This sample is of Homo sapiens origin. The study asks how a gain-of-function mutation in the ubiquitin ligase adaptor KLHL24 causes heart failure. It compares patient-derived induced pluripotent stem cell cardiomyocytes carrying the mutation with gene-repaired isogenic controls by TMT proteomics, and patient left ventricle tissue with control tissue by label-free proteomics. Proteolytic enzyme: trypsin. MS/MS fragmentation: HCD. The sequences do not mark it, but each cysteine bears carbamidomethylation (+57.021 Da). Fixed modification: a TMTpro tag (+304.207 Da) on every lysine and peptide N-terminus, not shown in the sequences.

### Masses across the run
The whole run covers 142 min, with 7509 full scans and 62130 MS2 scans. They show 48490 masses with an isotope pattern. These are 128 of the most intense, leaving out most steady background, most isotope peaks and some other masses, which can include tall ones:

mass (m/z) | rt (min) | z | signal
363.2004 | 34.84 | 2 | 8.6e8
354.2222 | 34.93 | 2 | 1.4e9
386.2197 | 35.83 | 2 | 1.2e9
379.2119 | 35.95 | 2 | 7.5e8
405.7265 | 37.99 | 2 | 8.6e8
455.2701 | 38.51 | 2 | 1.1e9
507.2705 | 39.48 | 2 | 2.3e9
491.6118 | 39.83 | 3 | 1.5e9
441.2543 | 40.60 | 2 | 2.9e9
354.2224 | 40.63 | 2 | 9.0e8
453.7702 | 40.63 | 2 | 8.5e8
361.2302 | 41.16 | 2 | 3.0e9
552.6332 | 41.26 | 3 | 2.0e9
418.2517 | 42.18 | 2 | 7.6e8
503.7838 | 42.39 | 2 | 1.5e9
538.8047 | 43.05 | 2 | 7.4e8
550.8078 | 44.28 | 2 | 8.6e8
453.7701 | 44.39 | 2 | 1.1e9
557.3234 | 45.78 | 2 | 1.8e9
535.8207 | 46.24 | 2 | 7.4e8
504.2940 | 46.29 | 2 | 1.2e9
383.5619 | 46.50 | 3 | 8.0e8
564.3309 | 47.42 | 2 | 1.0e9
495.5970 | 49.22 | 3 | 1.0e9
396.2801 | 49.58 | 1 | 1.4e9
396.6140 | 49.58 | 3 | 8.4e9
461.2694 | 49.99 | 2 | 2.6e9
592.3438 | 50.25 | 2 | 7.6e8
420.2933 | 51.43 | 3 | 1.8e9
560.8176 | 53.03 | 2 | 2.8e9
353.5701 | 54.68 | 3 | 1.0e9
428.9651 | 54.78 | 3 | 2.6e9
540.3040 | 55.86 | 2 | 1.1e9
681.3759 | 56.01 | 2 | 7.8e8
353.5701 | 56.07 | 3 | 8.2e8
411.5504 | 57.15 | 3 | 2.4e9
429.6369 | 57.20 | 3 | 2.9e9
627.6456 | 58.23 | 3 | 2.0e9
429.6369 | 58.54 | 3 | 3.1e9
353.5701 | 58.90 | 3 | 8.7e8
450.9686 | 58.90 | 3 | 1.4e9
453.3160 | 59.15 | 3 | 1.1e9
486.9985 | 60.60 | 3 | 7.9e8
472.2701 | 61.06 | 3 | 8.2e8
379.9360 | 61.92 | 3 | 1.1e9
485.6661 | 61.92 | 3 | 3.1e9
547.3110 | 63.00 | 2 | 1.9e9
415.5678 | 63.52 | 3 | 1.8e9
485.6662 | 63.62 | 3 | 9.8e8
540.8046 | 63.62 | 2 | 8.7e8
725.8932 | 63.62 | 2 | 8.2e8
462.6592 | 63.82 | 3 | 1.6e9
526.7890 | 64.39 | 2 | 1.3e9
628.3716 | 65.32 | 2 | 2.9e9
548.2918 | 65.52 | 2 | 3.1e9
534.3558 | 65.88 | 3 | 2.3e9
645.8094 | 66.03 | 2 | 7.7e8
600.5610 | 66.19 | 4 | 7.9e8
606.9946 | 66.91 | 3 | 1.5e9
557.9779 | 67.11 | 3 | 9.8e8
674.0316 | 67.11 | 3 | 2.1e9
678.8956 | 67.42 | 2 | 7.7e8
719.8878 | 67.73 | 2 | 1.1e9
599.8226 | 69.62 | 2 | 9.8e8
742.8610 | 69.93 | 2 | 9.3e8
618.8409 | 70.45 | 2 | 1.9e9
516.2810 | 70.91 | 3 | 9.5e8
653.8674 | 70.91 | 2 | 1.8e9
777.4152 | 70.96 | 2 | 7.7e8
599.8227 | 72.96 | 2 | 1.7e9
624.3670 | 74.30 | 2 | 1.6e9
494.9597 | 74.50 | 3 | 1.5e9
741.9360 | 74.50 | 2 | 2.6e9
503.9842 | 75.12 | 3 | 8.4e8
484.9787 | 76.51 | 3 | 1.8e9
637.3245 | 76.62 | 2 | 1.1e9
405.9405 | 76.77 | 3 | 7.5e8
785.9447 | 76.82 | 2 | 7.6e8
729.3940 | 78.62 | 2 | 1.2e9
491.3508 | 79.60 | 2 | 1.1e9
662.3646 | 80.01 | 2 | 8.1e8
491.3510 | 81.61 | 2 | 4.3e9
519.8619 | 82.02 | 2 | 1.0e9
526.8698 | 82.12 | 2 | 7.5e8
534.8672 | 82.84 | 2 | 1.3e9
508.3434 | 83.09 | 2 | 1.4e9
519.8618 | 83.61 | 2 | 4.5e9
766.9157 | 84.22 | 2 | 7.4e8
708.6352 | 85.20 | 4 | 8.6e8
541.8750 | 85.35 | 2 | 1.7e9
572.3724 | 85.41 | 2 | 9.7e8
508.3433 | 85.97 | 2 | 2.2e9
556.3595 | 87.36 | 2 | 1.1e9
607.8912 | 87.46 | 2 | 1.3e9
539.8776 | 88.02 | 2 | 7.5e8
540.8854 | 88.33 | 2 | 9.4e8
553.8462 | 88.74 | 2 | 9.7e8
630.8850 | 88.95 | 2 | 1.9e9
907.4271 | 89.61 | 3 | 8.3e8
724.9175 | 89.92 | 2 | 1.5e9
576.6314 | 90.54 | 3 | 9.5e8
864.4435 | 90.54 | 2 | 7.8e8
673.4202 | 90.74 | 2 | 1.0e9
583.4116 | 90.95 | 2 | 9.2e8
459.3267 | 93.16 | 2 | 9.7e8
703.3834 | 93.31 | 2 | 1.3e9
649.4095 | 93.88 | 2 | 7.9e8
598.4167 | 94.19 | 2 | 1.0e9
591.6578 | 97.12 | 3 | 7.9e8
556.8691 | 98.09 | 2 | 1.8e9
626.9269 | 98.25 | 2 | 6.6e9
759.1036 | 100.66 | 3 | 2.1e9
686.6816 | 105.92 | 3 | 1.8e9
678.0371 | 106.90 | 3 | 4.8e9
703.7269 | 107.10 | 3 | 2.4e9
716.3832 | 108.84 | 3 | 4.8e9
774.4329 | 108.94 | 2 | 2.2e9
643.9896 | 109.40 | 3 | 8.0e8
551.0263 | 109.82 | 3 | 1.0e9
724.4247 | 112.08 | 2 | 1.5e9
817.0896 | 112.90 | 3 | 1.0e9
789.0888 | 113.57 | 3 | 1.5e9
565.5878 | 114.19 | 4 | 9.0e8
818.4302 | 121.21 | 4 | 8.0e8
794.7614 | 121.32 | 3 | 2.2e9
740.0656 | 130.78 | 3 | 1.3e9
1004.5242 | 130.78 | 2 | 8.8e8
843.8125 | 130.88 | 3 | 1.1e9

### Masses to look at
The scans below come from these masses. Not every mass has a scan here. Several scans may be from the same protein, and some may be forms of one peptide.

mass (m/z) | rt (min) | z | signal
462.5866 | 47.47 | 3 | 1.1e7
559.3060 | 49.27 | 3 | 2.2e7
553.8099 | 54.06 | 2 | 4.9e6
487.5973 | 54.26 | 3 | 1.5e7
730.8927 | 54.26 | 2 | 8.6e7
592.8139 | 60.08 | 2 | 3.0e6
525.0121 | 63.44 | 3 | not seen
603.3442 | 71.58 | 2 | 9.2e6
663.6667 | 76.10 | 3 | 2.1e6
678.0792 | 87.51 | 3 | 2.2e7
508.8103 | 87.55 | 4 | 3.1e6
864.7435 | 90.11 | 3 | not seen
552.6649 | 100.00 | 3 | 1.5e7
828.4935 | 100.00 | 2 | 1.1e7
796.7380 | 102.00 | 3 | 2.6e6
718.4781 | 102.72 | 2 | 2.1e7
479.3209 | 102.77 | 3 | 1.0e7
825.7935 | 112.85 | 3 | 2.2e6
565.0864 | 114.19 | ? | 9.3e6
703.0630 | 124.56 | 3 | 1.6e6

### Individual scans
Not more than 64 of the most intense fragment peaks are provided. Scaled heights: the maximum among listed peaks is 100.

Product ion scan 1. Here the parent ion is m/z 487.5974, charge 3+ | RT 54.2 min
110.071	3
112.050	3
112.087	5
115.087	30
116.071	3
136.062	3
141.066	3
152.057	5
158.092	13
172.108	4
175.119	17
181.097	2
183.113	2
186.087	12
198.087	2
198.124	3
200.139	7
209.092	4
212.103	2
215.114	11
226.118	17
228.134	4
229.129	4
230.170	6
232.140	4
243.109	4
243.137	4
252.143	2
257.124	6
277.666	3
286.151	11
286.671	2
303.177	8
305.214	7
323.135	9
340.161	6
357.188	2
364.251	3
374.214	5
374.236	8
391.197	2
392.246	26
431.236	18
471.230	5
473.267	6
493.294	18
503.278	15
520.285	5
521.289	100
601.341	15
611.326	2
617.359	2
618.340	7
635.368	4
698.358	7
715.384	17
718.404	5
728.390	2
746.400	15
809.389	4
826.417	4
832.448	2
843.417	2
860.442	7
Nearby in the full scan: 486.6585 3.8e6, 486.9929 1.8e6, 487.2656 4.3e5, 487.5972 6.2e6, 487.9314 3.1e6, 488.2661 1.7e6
Putative peptide: SEPQNLGGAAGR
Confidence in the match: firm
Alternative assignments: none
Ion assignments:
175.119 → y1
232.140 → y2
303.177 → y3
374.214 → y4
431.236 → y5
601.341 → y7
715.384 → y8
392.246 → b1
521.289 → b2
618.340 → b3
746.400 → b4
860.442 → b5
158.092 → y1-NH3
215.114 → y2-NH3
286.151 → y3-NH3
357.188 → y4-NH3
471.230 → y6-NH3
698.358 → y8-NH3
826.417 → y9-NH3
503.278 → b2-H2O
728.390 → b4-H2O
843.417 → b5-NH3
364.251 → a1
493.294 → a2
718.404 → a4
832.448 → a5
186.087 → int. GGA
198.124 → int. PQ-CO
200.139 → int. NL-CO
226.118 → int. PQ
228.134 → int. NL
243.109 → int. QN
257.124 → int. GGAA
340.161 → int. PQN
112.087 → imm R-NH3
305.214 → cleaved tag

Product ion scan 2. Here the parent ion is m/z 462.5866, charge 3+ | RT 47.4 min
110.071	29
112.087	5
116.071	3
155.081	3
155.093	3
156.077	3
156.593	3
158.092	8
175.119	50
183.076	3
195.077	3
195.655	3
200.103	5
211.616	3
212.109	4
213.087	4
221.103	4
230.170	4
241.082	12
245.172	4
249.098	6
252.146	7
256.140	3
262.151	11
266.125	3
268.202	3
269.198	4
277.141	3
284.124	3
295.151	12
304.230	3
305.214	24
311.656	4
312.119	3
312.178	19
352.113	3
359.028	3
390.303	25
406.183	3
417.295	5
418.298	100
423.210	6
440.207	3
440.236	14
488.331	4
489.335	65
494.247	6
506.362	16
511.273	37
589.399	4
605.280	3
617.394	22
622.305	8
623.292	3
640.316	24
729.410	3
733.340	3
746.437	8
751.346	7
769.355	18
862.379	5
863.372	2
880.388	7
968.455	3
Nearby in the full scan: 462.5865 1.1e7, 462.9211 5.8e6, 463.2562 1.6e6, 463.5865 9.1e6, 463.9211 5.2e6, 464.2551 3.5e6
Putative peptide: LAQEEAQHR
Confidence in the match: firm
Alternative assignments: none
Ion assignments:
175.119 → y1
312.178 → y2
156.593 → y2²⁺
440.236 → y3
511.273 → y4
256.140 → y4²⁺
640.316 → y5
769.355 → y6
968.455 → y8
418.298 → b1
489.335 → b2
617.394 → b3
746.437 → b4
158.092 → y1-NH3
295.151 → y2-NH3
423.210 → y3-NH3
212.109 → y3-NH3²⁺
494.247 → y4-NH3
622.305 → y5-H2O
623.292 → y5-NH3
311.656 → y5-H2O²⁺
751.346 → y6-H2O
880.388 → y7-NH3
440.207 → y7-H2O²⁺
729.410 → b4-NH3
390.303 → a1
589.399 → a3
200.103 → int. AQ
266.125 → int. QH
110.071 → imm H
112.087 → imm R-NH3
305.214 → cleaved tag

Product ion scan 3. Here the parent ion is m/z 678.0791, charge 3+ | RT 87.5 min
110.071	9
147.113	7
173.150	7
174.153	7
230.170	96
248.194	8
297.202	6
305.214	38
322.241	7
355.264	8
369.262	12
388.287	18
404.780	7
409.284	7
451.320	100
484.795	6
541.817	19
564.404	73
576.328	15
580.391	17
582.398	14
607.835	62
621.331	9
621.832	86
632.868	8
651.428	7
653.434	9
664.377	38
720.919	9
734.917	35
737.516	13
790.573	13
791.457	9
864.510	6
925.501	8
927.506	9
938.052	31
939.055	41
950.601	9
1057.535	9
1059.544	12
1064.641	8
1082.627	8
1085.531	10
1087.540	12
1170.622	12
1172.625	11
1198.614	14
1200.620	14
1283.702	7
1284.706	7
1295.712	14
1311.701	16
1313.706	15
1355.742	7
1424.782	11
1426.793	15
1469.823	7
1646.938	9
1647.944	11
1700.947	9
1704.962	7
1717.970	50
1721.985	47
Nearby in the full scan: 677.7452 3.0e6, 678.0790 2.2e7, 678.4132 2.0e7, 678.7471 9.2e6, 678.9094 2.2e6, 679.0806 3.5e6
Putative peptide: KACNCLLLK
Confidence in the match: firm
Alternative assignments: none
Ion assignments:
451.320 → y1
564.404 → y2
790.573 → y4
950.601 → y5
1064.641 → y6
1295.712 → y8
737.516 → b1
369.262 → b1²⁺
404.780 → b2²⁺
484.795 → b3²⁺
1082.627 → b4
541.817 → b4²⁺
621.832 → b5²⁺
1355.742 → b6
734.917 → b7²⁺
791.457 → b8²⁺
305.214 → cleaved tag

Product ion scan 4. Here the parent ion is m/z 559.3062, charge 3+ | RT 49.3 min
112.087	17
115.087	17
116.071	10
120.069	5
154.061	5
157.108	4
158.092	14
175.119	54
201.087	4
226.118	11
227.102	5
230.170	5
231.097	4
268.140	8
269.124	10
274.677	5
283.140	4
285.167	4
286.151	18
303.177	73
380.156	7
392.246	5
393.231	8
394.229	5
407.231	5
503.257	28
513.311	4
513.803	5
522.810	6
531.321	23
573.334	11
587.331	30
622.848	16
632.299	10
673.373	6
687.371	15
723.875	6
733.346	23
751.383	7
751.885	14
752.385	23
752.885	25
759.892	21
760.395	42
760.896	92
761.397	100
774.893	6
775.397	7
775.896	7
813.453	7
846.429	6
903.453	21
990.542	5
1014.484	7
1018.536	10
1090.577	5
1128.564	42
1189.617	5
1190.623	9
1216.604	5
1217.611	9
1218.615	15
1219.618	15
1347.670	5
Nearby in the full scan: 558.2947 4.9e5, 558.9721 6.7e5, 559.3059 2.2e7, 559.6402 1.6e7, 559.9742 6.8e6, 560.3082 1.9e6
Putative peptide: SRPQGLTEAEQR
Confidence in the match: firm
Alternative assignments: none
Ion assignments:
175.119 → y1
303.177 → y2
503.257 → y4
632.299 → y5
733.346 → y6
846.429 → y7
903.453 → y8
1128.564 → y10
392.246 → b1
274.677 → b2²⁺
522.810 → b7²⁺
587.331 → b8²⁺
622.848 → b9²⁺
687.371 → b10²⁺
157.108 → y1-H2O
158.092 → y1-NH3
285.167 → y2-H2O
286.151 → y2-NH3
1014.484 → y9-NH3
531.321 → b2-NH3
813.453 → b5-NH3
407.231 → b5-NH3²⁺
513.803 → b7-H2O²⁺
201.087 → int. EA
226.118 → int. PQ
231.097 → int. TE
283.140 → int. PQG
112.087 → imm R-NH3

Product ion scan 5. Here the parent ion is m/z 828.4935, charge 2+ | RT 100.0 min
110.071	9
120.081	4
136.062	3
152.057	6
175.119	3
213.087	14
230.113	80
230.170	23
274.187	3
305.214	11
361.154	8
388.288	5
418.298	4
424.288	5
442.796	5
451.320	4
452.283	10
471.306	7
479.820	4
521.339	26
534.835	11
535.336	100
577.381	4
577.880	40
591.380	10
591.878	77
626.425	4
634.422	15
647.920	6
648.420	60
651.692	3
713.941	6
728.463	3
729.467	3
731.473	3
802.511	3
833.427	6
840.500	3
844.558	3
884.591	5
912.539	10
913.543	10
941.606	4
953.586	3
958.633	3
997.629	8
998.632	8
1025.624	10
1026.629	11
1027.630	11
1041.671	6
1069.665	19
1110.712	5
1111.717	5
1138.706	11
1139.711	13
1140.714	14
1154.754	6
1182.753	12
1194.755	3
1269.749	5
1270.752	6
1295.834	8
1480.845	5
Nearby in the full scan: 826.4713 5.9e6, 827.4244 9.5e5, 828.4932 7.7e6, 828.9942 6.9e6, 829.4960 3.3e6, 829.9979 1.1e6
Putative peptide: FKGQILMPN
Confidence in the match: firm
Alternative assignments: none
Ion assignments:
230.113 → y2
361.154 → y3
452.283 → b1
884.591 → b2
941.606 → b3
1069.665 → b4
535.336 → b4²⁺
1182.753 → b5
591.878 → b5²⁺
1295.834 → b6
648.420 → b6²⁺
713.941 → b7²⁺
213.087 → y2-NH3
424.288 → a1
1041.671 → a4
1154.754 → a5
731.473 → int. KGQI
120.081 → imm F
305.214 → cleaved tag

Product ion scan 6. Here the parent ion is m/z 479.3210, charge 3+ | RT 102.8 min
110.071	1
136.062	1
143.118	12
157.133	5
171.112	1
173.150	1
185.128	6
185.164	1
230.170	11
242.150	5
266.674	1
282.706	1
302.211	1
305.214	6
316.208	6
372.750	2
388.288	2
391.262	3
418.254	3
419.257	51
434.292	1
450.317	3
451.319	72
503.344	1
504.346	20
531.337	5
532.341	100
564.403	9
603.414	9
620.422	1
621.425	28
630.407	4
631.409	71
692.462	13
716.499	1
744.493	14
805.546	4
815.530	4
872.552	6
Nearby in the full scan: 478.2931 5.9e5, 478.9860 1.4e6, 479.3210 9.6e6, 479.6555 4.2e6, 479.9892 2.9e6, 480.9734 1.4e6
Putative peptide: NLVLAGIK
Confidence in the match: firm
Alternative assignments: none
Ion assignments:
451.319 → y1
564.403 → y2
282.706 → y2²⁺
621.425 → y3
692.462 → y4
805.546 → y5
302.211 → y6³⁺
419.257 → b1
532.341 → b2
631.409 → b3
744.493 → b4
815.530 → b5
872.552 → b6
434.292 → y1-NH3
391.262 → a1
504.346 → a2
603.414 → a3
716.499 → a4
143.118 → int. GI-CO
157.133 → int. LA-CO
171.112 → int. GI
185.128 → int. LA
242.150 → int. LAG
305.214 → cleaved tag

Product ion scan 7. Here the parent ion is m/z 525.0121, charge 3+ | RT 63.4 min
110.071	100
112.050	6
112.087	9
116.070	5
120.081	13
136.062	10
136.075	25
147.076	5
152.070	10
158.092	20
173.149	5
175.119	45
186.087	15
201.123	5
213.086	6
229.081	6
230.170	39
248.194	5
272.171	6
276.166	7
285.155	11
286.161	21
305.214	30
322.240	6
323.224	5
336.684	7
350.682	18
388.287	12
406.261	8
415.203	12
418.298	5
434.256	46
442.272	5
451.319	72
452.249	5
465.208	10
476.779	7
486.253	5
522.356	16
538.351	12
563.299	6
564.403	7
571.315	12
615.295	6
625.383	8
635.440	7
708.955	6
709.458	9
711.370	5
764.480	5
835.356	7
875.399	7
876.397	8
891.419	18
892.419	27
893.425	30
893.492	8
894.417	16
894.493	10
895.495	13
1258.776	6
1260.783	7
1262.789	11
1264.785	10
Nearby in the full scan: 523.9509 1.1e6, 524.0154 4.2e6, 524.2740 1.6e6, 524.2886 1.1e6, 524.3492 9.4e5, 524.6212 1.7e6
Putative peptide: unidentified

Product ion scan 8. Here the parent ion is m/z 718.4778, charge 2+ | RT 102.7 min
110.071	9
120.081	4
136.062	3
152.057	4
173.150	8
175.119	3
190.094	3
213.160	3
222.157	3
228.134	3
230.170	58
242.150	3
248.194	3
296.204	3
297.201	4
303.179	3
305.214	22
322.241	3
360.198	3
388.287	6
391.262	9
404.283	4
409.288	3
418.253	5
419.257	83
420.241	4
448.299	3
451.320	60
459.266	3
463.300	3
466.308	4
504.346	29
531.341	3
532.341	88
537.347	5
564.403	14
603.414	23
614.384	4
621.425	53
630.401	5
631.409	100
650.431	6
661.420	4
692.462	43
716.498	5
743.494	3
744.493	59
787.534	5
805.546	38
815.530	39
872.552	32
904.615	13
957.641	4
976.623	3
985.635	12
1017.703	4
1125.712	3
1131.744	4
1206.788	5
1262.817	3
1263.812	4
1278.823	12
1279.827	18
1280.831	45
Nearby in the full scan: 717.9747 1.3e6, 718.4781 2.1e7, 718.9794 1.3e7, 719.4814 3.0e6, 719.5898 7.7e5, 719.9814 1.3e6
Same neutral mass as scan 6, at another charge and at about the same time. The peaks in common include that scan's b4, b5, b6, y1, y2, y3, y4 and y5.
Putative peptide: NLVLAGIK
Confidence in the match: firm
Alternative assignments: none
Ion assignments:
451.320 → y1
564.403 → y2
621.425 → y3
692.462 → y4
805.546 → y5
904.615 → y6
1017.703 → y7
419.257 → b1
532.341 → b2
631.409 → b3
744.493 → b4
815.530 → b5
872.552 → b6
985.635 → b7
614.384 → b3-NH3
391.262 → a1
504.346 → a2
603.414 → a3
716.498 → a4
787.534 → a5
957.641 → a7
213.160 → int. LV
242.150 → int. LAG
305.214 → cleaved tag

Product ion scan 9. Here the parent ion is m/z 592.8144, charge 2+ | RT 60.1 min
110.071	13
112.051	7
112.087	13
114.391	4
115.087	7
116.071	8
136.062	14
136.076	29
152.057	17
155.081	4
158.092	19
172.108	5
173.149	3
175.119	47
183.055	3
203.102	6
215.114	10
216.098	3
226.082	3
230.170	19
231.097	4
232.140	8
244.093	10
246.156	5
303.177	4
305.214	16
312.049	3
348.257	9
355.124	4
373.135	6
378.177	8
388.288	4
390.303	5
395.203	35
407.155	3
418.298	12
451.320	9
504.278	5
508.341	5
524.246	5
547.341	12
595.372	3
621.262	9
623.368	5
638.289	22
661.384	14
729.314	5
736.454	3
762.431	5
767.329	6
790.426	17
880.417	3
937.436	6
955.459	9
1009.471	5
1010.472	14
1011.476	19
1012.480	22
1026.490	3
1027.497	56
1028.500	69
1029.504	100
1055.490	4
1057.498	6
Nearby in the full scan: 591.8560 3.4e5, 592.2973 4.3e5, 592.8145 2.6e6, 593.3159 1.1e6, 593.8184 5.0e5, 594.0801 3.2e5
Putative peptide: LENEYGR
Confidence in the match: firm
Alternative assignments: none
Ion assignments:
175.119 → y1
232.140 → y2
395.203 → y3
524.246 → y4
638.289 → y5
767.329 → y6
418.298 → b1
547.341 → b2
661.384 → b3
790.426 → b4
158.092 → y1-NH3
215.114 → y2-NH3
378.177 → y3-NH3
621.262 → y5-NH3
390.303 → a1
762.431 → a4
355.124 → int. ENE-H2O
373.135 → int. ENE
407.155 → int. NEY
112.087 → imm R-NH3
136.076 → imm Y
305.214 → cleaved tag

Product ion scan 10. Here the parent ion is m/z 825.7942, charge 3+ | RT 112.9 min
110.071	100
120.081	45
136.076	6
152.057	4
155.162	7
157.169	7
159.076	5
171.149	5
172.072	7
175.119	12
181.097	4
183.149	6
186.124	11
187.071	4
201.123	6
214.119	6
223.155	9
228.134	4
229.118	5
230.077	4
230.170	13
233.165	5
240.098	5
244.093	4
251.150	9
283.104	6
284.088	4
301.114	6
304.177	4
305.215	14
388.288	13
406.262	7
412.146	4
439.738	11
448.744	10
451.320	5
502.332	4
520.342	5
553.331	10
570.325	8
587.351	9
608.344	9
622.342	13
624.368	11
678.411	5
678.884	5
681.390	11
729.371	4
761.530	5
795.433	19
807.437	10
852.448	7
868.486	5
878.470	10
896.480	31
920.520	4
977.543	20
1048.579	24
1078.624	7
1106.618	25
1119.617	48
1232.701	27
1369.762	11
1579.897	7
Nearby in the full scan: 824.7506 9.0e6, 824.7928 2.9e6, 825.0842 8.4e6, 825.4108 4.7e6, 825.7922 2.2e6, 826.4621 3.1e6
Putative peptide: TFAGNTPLHLAAGLGYPTLTR
Confidence in the match: firm
Alternative assignments: none
Ion assignments:
175.119 → y1
587.351 → y5
807.437 → y7
920.520 → y8
977.543 → y9
1048.579 → y10
1119.617 → y11
1232.701 → y12
1369.762 → y13
1579.897 → y15
406.262 → b1
553.331 → b2
624.368 → b3
681.390 → b4
795.433 → b5
896.480 → b6
1106.618 → b8
622.342 → b9²⁺
678.884 → b10²⁺
186.124 → y3-H2O²⁺
570.325 → y5-NH3
608.344 → y12-NH3²⁺
878.470 → b6-H2O
868.486 → a6
1078.624 → a8
172.072 → int. GN
223.155 → int. LH-CO
228.134 → int. GLG
251.150 → int. LH
110.071 → imm H
120.081 → imm F
136.076 → imm Y
305.215 → cleaved tag

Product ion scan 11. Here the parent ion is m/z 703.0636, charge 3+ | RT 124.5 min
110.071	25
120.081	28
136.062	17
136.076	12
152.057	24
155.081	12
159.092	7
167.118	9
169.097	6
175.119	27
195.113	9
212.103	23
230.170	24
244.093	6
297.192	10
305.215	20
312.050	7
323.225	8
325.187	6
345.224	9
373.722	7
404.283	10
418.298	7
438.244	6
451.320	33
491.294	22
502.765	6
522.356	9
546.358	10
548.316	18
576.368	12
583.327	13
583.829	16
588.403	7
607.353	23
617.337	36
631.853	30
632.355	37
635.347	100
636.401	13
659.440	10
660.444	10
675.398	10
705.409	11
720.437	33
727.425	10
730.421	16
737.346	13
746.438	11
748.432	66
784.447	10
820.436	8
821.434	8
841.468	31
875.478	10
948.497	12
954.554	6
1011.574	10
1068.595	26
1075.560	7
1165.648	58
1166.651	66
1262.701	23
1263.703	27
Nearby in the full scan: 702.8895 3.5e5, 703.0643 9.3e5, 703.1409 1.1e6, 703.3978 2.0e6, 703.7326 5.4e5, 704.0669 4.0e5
Putative peptide: WGSLPPPGGLGGPWVAVR
Confidence in the match: firm
Alternative assignments: none
Ion assignments:
175.119 → y1
345.224 → y3
727.425 → y6
784.447 → y7
841.468 → y8
954.554 → y9
1011.574 → y10
1068.595 → y11
1165.648 → y12
583.327 → y12²⁺
1262.701 → y13
631.853 → y13²⁺
491.294 → b1
548.316 → b2
635.347 → b3
748.432 → b4
617.337 → b3-H2O
730.421 → b4-H2O
607.353 → a3
720.437 → a4
155.081 → int. PG
167.118 → int. PP-CO
195.113 → int. PP
212.103 → int. PGG
325.187 → int. PGGL
159.092 → imm W
305.215 → cleaved tag
583.829 → y12²⁺ iso1
632.355 → y13²⁺ iso1
1166.651 → y12 iso1
1263.703 → y13 iso1
Likely also present: GTLEDQIIQANPALEAFGNAK, charge 4, m/z 702.89; its peaks: y1 451.320, y2 522.356, b3 576.368, y3 636.401, b4 705.409, b5 820.436, b6 948.497

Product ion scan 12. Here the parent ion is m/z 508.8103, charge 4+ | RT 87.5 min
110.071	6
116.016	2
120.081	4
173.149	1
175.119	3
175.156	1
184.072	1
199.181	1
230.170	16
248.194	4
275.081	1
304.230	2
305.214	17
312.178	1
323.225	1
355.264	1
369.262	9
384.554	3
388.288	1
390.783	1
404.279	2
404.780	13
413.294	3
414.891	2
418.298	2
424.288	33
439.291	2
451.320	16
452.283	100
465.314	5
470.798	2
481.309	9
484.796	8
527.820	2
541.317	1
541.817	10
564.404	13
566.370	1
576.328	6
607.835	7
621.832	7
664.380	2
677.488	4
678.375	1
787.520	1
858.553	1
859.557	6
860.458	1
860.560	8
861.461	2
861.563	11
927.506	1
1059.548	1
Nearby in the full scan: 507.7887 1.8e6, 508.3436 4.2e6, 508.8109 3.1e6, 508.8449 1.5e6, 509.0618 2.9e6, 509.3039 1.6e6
Same neutral mass as scan 3, in a different charge state and at about the same time. The peaks in common include that scan's b1²⁺, b2²⁺, b3²⁺, b4²⁺, b5²⁺, y1 and y2.
Putative peptide: KACNCLLLK
Confidence in the match: firm
Alternative assignments: none
Ion assignments:
451.320 → y1
564.404 → y2
677.488 → y3
369.262 → b1²⁺
404.780 → b2²⁺
484.796 → b3²⁺
541.817 → b4²⁺
621.832 → b5²⁺
678.375 → b6²⁺
305.214 → cleaved tag

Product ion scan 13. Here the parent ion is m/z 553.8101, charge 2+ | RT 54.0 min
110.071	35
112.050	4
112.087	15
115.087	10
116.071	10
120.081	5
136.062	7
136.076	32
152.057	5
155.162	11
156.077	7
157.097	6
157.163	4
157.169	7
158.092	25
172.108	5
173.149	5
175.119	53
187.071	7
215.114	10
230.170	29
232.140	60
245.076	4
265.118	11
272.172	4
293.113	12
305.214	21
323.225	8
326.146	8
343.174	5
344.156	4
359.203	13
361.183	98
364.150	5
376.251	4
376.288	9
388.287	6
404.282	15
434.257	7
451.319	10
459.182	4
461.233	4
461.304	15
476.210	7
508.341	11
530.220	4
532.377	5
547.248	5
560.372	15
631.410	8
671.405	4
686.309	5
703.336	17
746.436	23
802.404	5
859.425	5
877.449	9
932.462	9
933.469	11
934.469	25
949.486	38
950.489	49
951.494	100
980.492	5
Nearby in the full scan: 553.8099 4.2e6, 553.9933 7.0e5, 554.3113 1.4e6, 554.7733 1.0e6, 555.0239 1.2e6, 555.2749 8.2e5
Putative peptide: VGVADEGR
Confidence in the match: firm
Alternative assignments: none
Ion assignments:
175.119 → y1
232.140 → y2
361.183 → y3
476.210 → y4
547.248 → y5
703.336 → y7
404.282 → b1
461.304 → b2
560.372 → b3
631.410 → b4
746.436 → b5
158.092 → y1-NH3
215.114 → y2-NH3
343.174 → y3-H2O
344.156 → y3-NH3
459.182 → y4-NH3
530.220 → y5-NH3
686.309 → y7-NH3
376.288 → a1
532.377 → a3
157.097 → int. GV
187.071 → int. AD
245.076 → int. DE
112.087 → imm R-NH3
305.214 → cleaved tag

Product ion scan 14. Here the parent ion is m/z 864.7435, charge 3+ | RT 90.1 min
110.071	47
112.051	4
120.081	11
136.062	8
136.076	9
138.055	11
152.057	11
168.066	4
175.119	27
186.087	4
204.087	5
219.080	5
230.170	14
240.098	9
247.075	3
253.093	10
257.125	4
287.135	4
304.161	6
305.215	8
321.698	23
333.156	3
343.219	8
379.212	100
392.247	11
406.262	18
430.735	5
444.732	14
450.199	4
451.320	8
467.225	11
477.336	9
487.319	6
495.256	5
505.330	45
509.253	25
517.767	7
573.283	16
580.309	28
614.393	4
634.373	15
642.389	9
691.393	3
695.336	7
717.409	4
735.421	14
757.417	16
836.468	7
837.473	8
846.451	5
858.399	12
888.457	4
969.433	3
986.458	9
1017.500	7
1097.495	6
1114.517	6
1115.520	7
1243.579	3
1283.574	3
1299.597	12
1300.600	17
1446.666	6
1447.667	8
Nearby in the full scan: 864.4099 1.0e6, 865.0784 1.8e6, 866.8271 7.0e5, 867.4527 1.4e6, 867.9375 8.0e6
Putative peptide: not identified

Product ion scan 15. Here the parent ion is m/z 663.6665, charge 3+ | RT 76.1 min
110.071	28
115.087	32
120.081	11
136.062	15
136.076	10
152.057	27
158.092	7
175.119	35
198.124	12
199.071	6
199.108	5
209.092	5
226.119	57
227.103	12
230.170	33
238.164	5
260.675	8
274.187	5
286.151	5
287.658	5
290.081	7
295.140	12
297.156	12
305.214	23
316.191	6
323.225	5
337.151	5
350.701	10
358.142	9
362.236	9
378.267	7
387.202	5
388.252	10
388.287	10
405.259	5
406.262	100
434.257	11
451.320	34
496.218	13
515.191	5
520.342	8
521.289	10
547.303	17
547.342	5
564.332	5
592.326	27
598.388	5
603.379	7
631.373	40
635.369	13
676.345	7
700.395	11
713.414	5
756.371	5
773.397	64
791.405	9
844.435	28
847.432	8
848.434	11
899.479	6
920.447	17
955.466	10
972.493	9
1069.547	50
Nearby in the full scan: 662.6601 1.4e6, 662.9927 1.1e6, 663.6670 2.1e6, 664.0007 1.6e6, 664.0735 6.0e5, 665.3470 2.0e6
Putative peptide: TPQCEPQAPEMLQR
Confidence in the match: firm
Alternative assignments: none
Ion assignments:
175.119 → y1
547.303 → y4
676.345 → y5
773.397 → y6
387.202 → y6²⁺
844.435 → y7
972.493 → y8
1069.547 → y9
406.262 → b1
631.373 → b3
791.405 → b4
920.447 → b5
158.092 → y1-NH3
286.151 → y2-NH3
756.371 → y6-NH3
955.466 → y8-NH3
378.267 → a1
603.379 → a3
198.124 → int. PQ-CO
199.108 → int. EP-CO
209.092 → int. EP-H2O
226.119 → int. PQ
227.103 → int. EP
290.081 → int. CE
297.156 → int. PQA
358.142 → int. PEM
515.191 → int. PQCE
305.214 → cleaved tag

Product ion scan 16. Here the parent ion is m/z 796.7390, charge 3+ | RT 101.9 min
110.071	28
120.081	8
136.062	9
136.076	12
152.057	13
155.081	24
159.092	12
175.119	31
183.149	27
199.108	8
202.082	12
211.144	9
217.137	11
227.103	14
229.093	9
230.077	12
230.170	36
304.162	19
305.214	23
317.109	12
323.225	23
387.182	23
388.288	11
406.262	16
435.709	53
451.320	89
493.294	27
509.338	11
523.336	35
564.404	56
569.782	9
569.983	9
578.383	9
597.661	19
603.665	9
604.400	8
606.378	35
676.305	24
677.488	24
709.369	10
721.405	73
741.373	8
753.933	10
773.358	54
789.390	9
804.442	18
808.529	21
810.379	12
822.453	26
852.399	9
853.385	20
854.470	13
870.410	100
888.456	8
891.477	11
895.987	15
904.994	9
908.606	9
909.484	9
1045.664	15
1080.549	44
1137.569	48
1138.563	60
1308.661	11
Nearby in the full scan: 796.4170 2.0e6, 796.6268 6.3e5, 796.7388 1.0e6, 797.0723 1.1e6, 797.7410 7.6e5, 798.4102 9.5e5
Putative peptide: TSLDTSNDLGPLPPGWEER
Confidence in the match: firm
Alternative assignments: none
Ion assignments:
175.119 → y1
304.162 → y2
676.305 → y5
773.358 → y6
387.182 → y6²⁺
870.410 → y7
435.709 → y7²⁺
1080.549 → y9
1137.569 → y10
406.262 → b1
493.294 → b2
606.378 → b3
721.405 → b4
822.453 → b5
909.484 → b6
1138.563 → b8
1308.661 → b10
852.399 → y7-H2O
853.385 → y7-NH3
804.442 → b5-H2O
891.477 → b6-H2O
578.383 → a3
155.081 → int. GP
183.149 → int. PL-CO
202.082 → int. SN
211.144 → int. PL
230.077 → int. ND
317.109 → int. SND
159.092 → imm W
305.214 → cleaved tag

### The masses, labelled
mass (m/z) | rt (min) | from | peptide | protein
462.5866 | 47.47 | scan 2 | LAQEEAQHR | AARS2
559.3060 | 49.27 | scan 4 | SRPQGLTEAEQR | NFKB2
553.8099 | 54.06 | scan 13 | VGVADEGR | AARS2
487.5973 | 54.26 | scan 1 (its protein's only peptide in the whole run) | SEPQNLGGAAGR | RAB5B (rests on one peptide)
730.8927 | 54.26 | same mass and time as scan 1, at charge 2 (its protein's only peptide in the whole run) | SEPQNLGGAAGR | RAB5B (rests on one peptide)
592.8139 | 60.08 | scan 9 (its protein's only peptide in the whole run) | LENEYGR | MED8 (rests on one peptide)
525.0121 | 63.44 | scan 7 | unlabelled | -
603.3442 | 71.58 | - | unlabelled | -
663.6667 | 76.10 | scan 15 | TPQCEPQAPEMLQR | NFKB2
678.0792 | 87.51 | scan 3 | KACNCLLLK | ENO3 (or a close relative)
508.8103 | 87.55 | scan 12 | KACNCLLLK | ENO3 (or a close relative)
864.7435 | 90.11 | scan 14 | unlabelled | -
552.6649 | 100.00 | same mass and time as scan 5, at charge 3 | FKGQILMPN | RPL32
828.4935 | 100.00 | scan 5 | FKGQILMPN | RPL32
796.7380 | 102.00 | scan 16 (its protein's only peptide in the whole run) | TSLDTSNDLGPLPPGWEER | NEDD4 (rests on one peptide)
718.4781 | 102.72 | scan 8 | NLVLAGIK | UBA6
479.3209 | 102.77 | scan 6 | NLVLAGIK | UBA6
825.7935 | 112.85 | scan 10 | TFAGNTPLHLAAGLGYPTLTR | NFKB2
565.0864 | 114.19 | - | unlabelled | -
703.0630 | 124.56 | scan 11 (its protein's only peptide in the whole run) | WGSLPPPGGLGGPWVAVR | NAT14 (rests on one peptide)

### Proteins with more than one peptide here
- Scans 2 and 13: 2 peptides of Alanine--tRNA ligase, mitochondrial (AARS2, Q5JTZ9). These scans cover residues 309-316 and 472-480 of its 985 residues.
- Scans 4, 10 and 15: 3 peptides of Nuclear factor NF-kappa-B p100 subunit (NFKB2, Q00653). These scans cover residues 161-172, 429-442 and 665-685 of its 900 residues.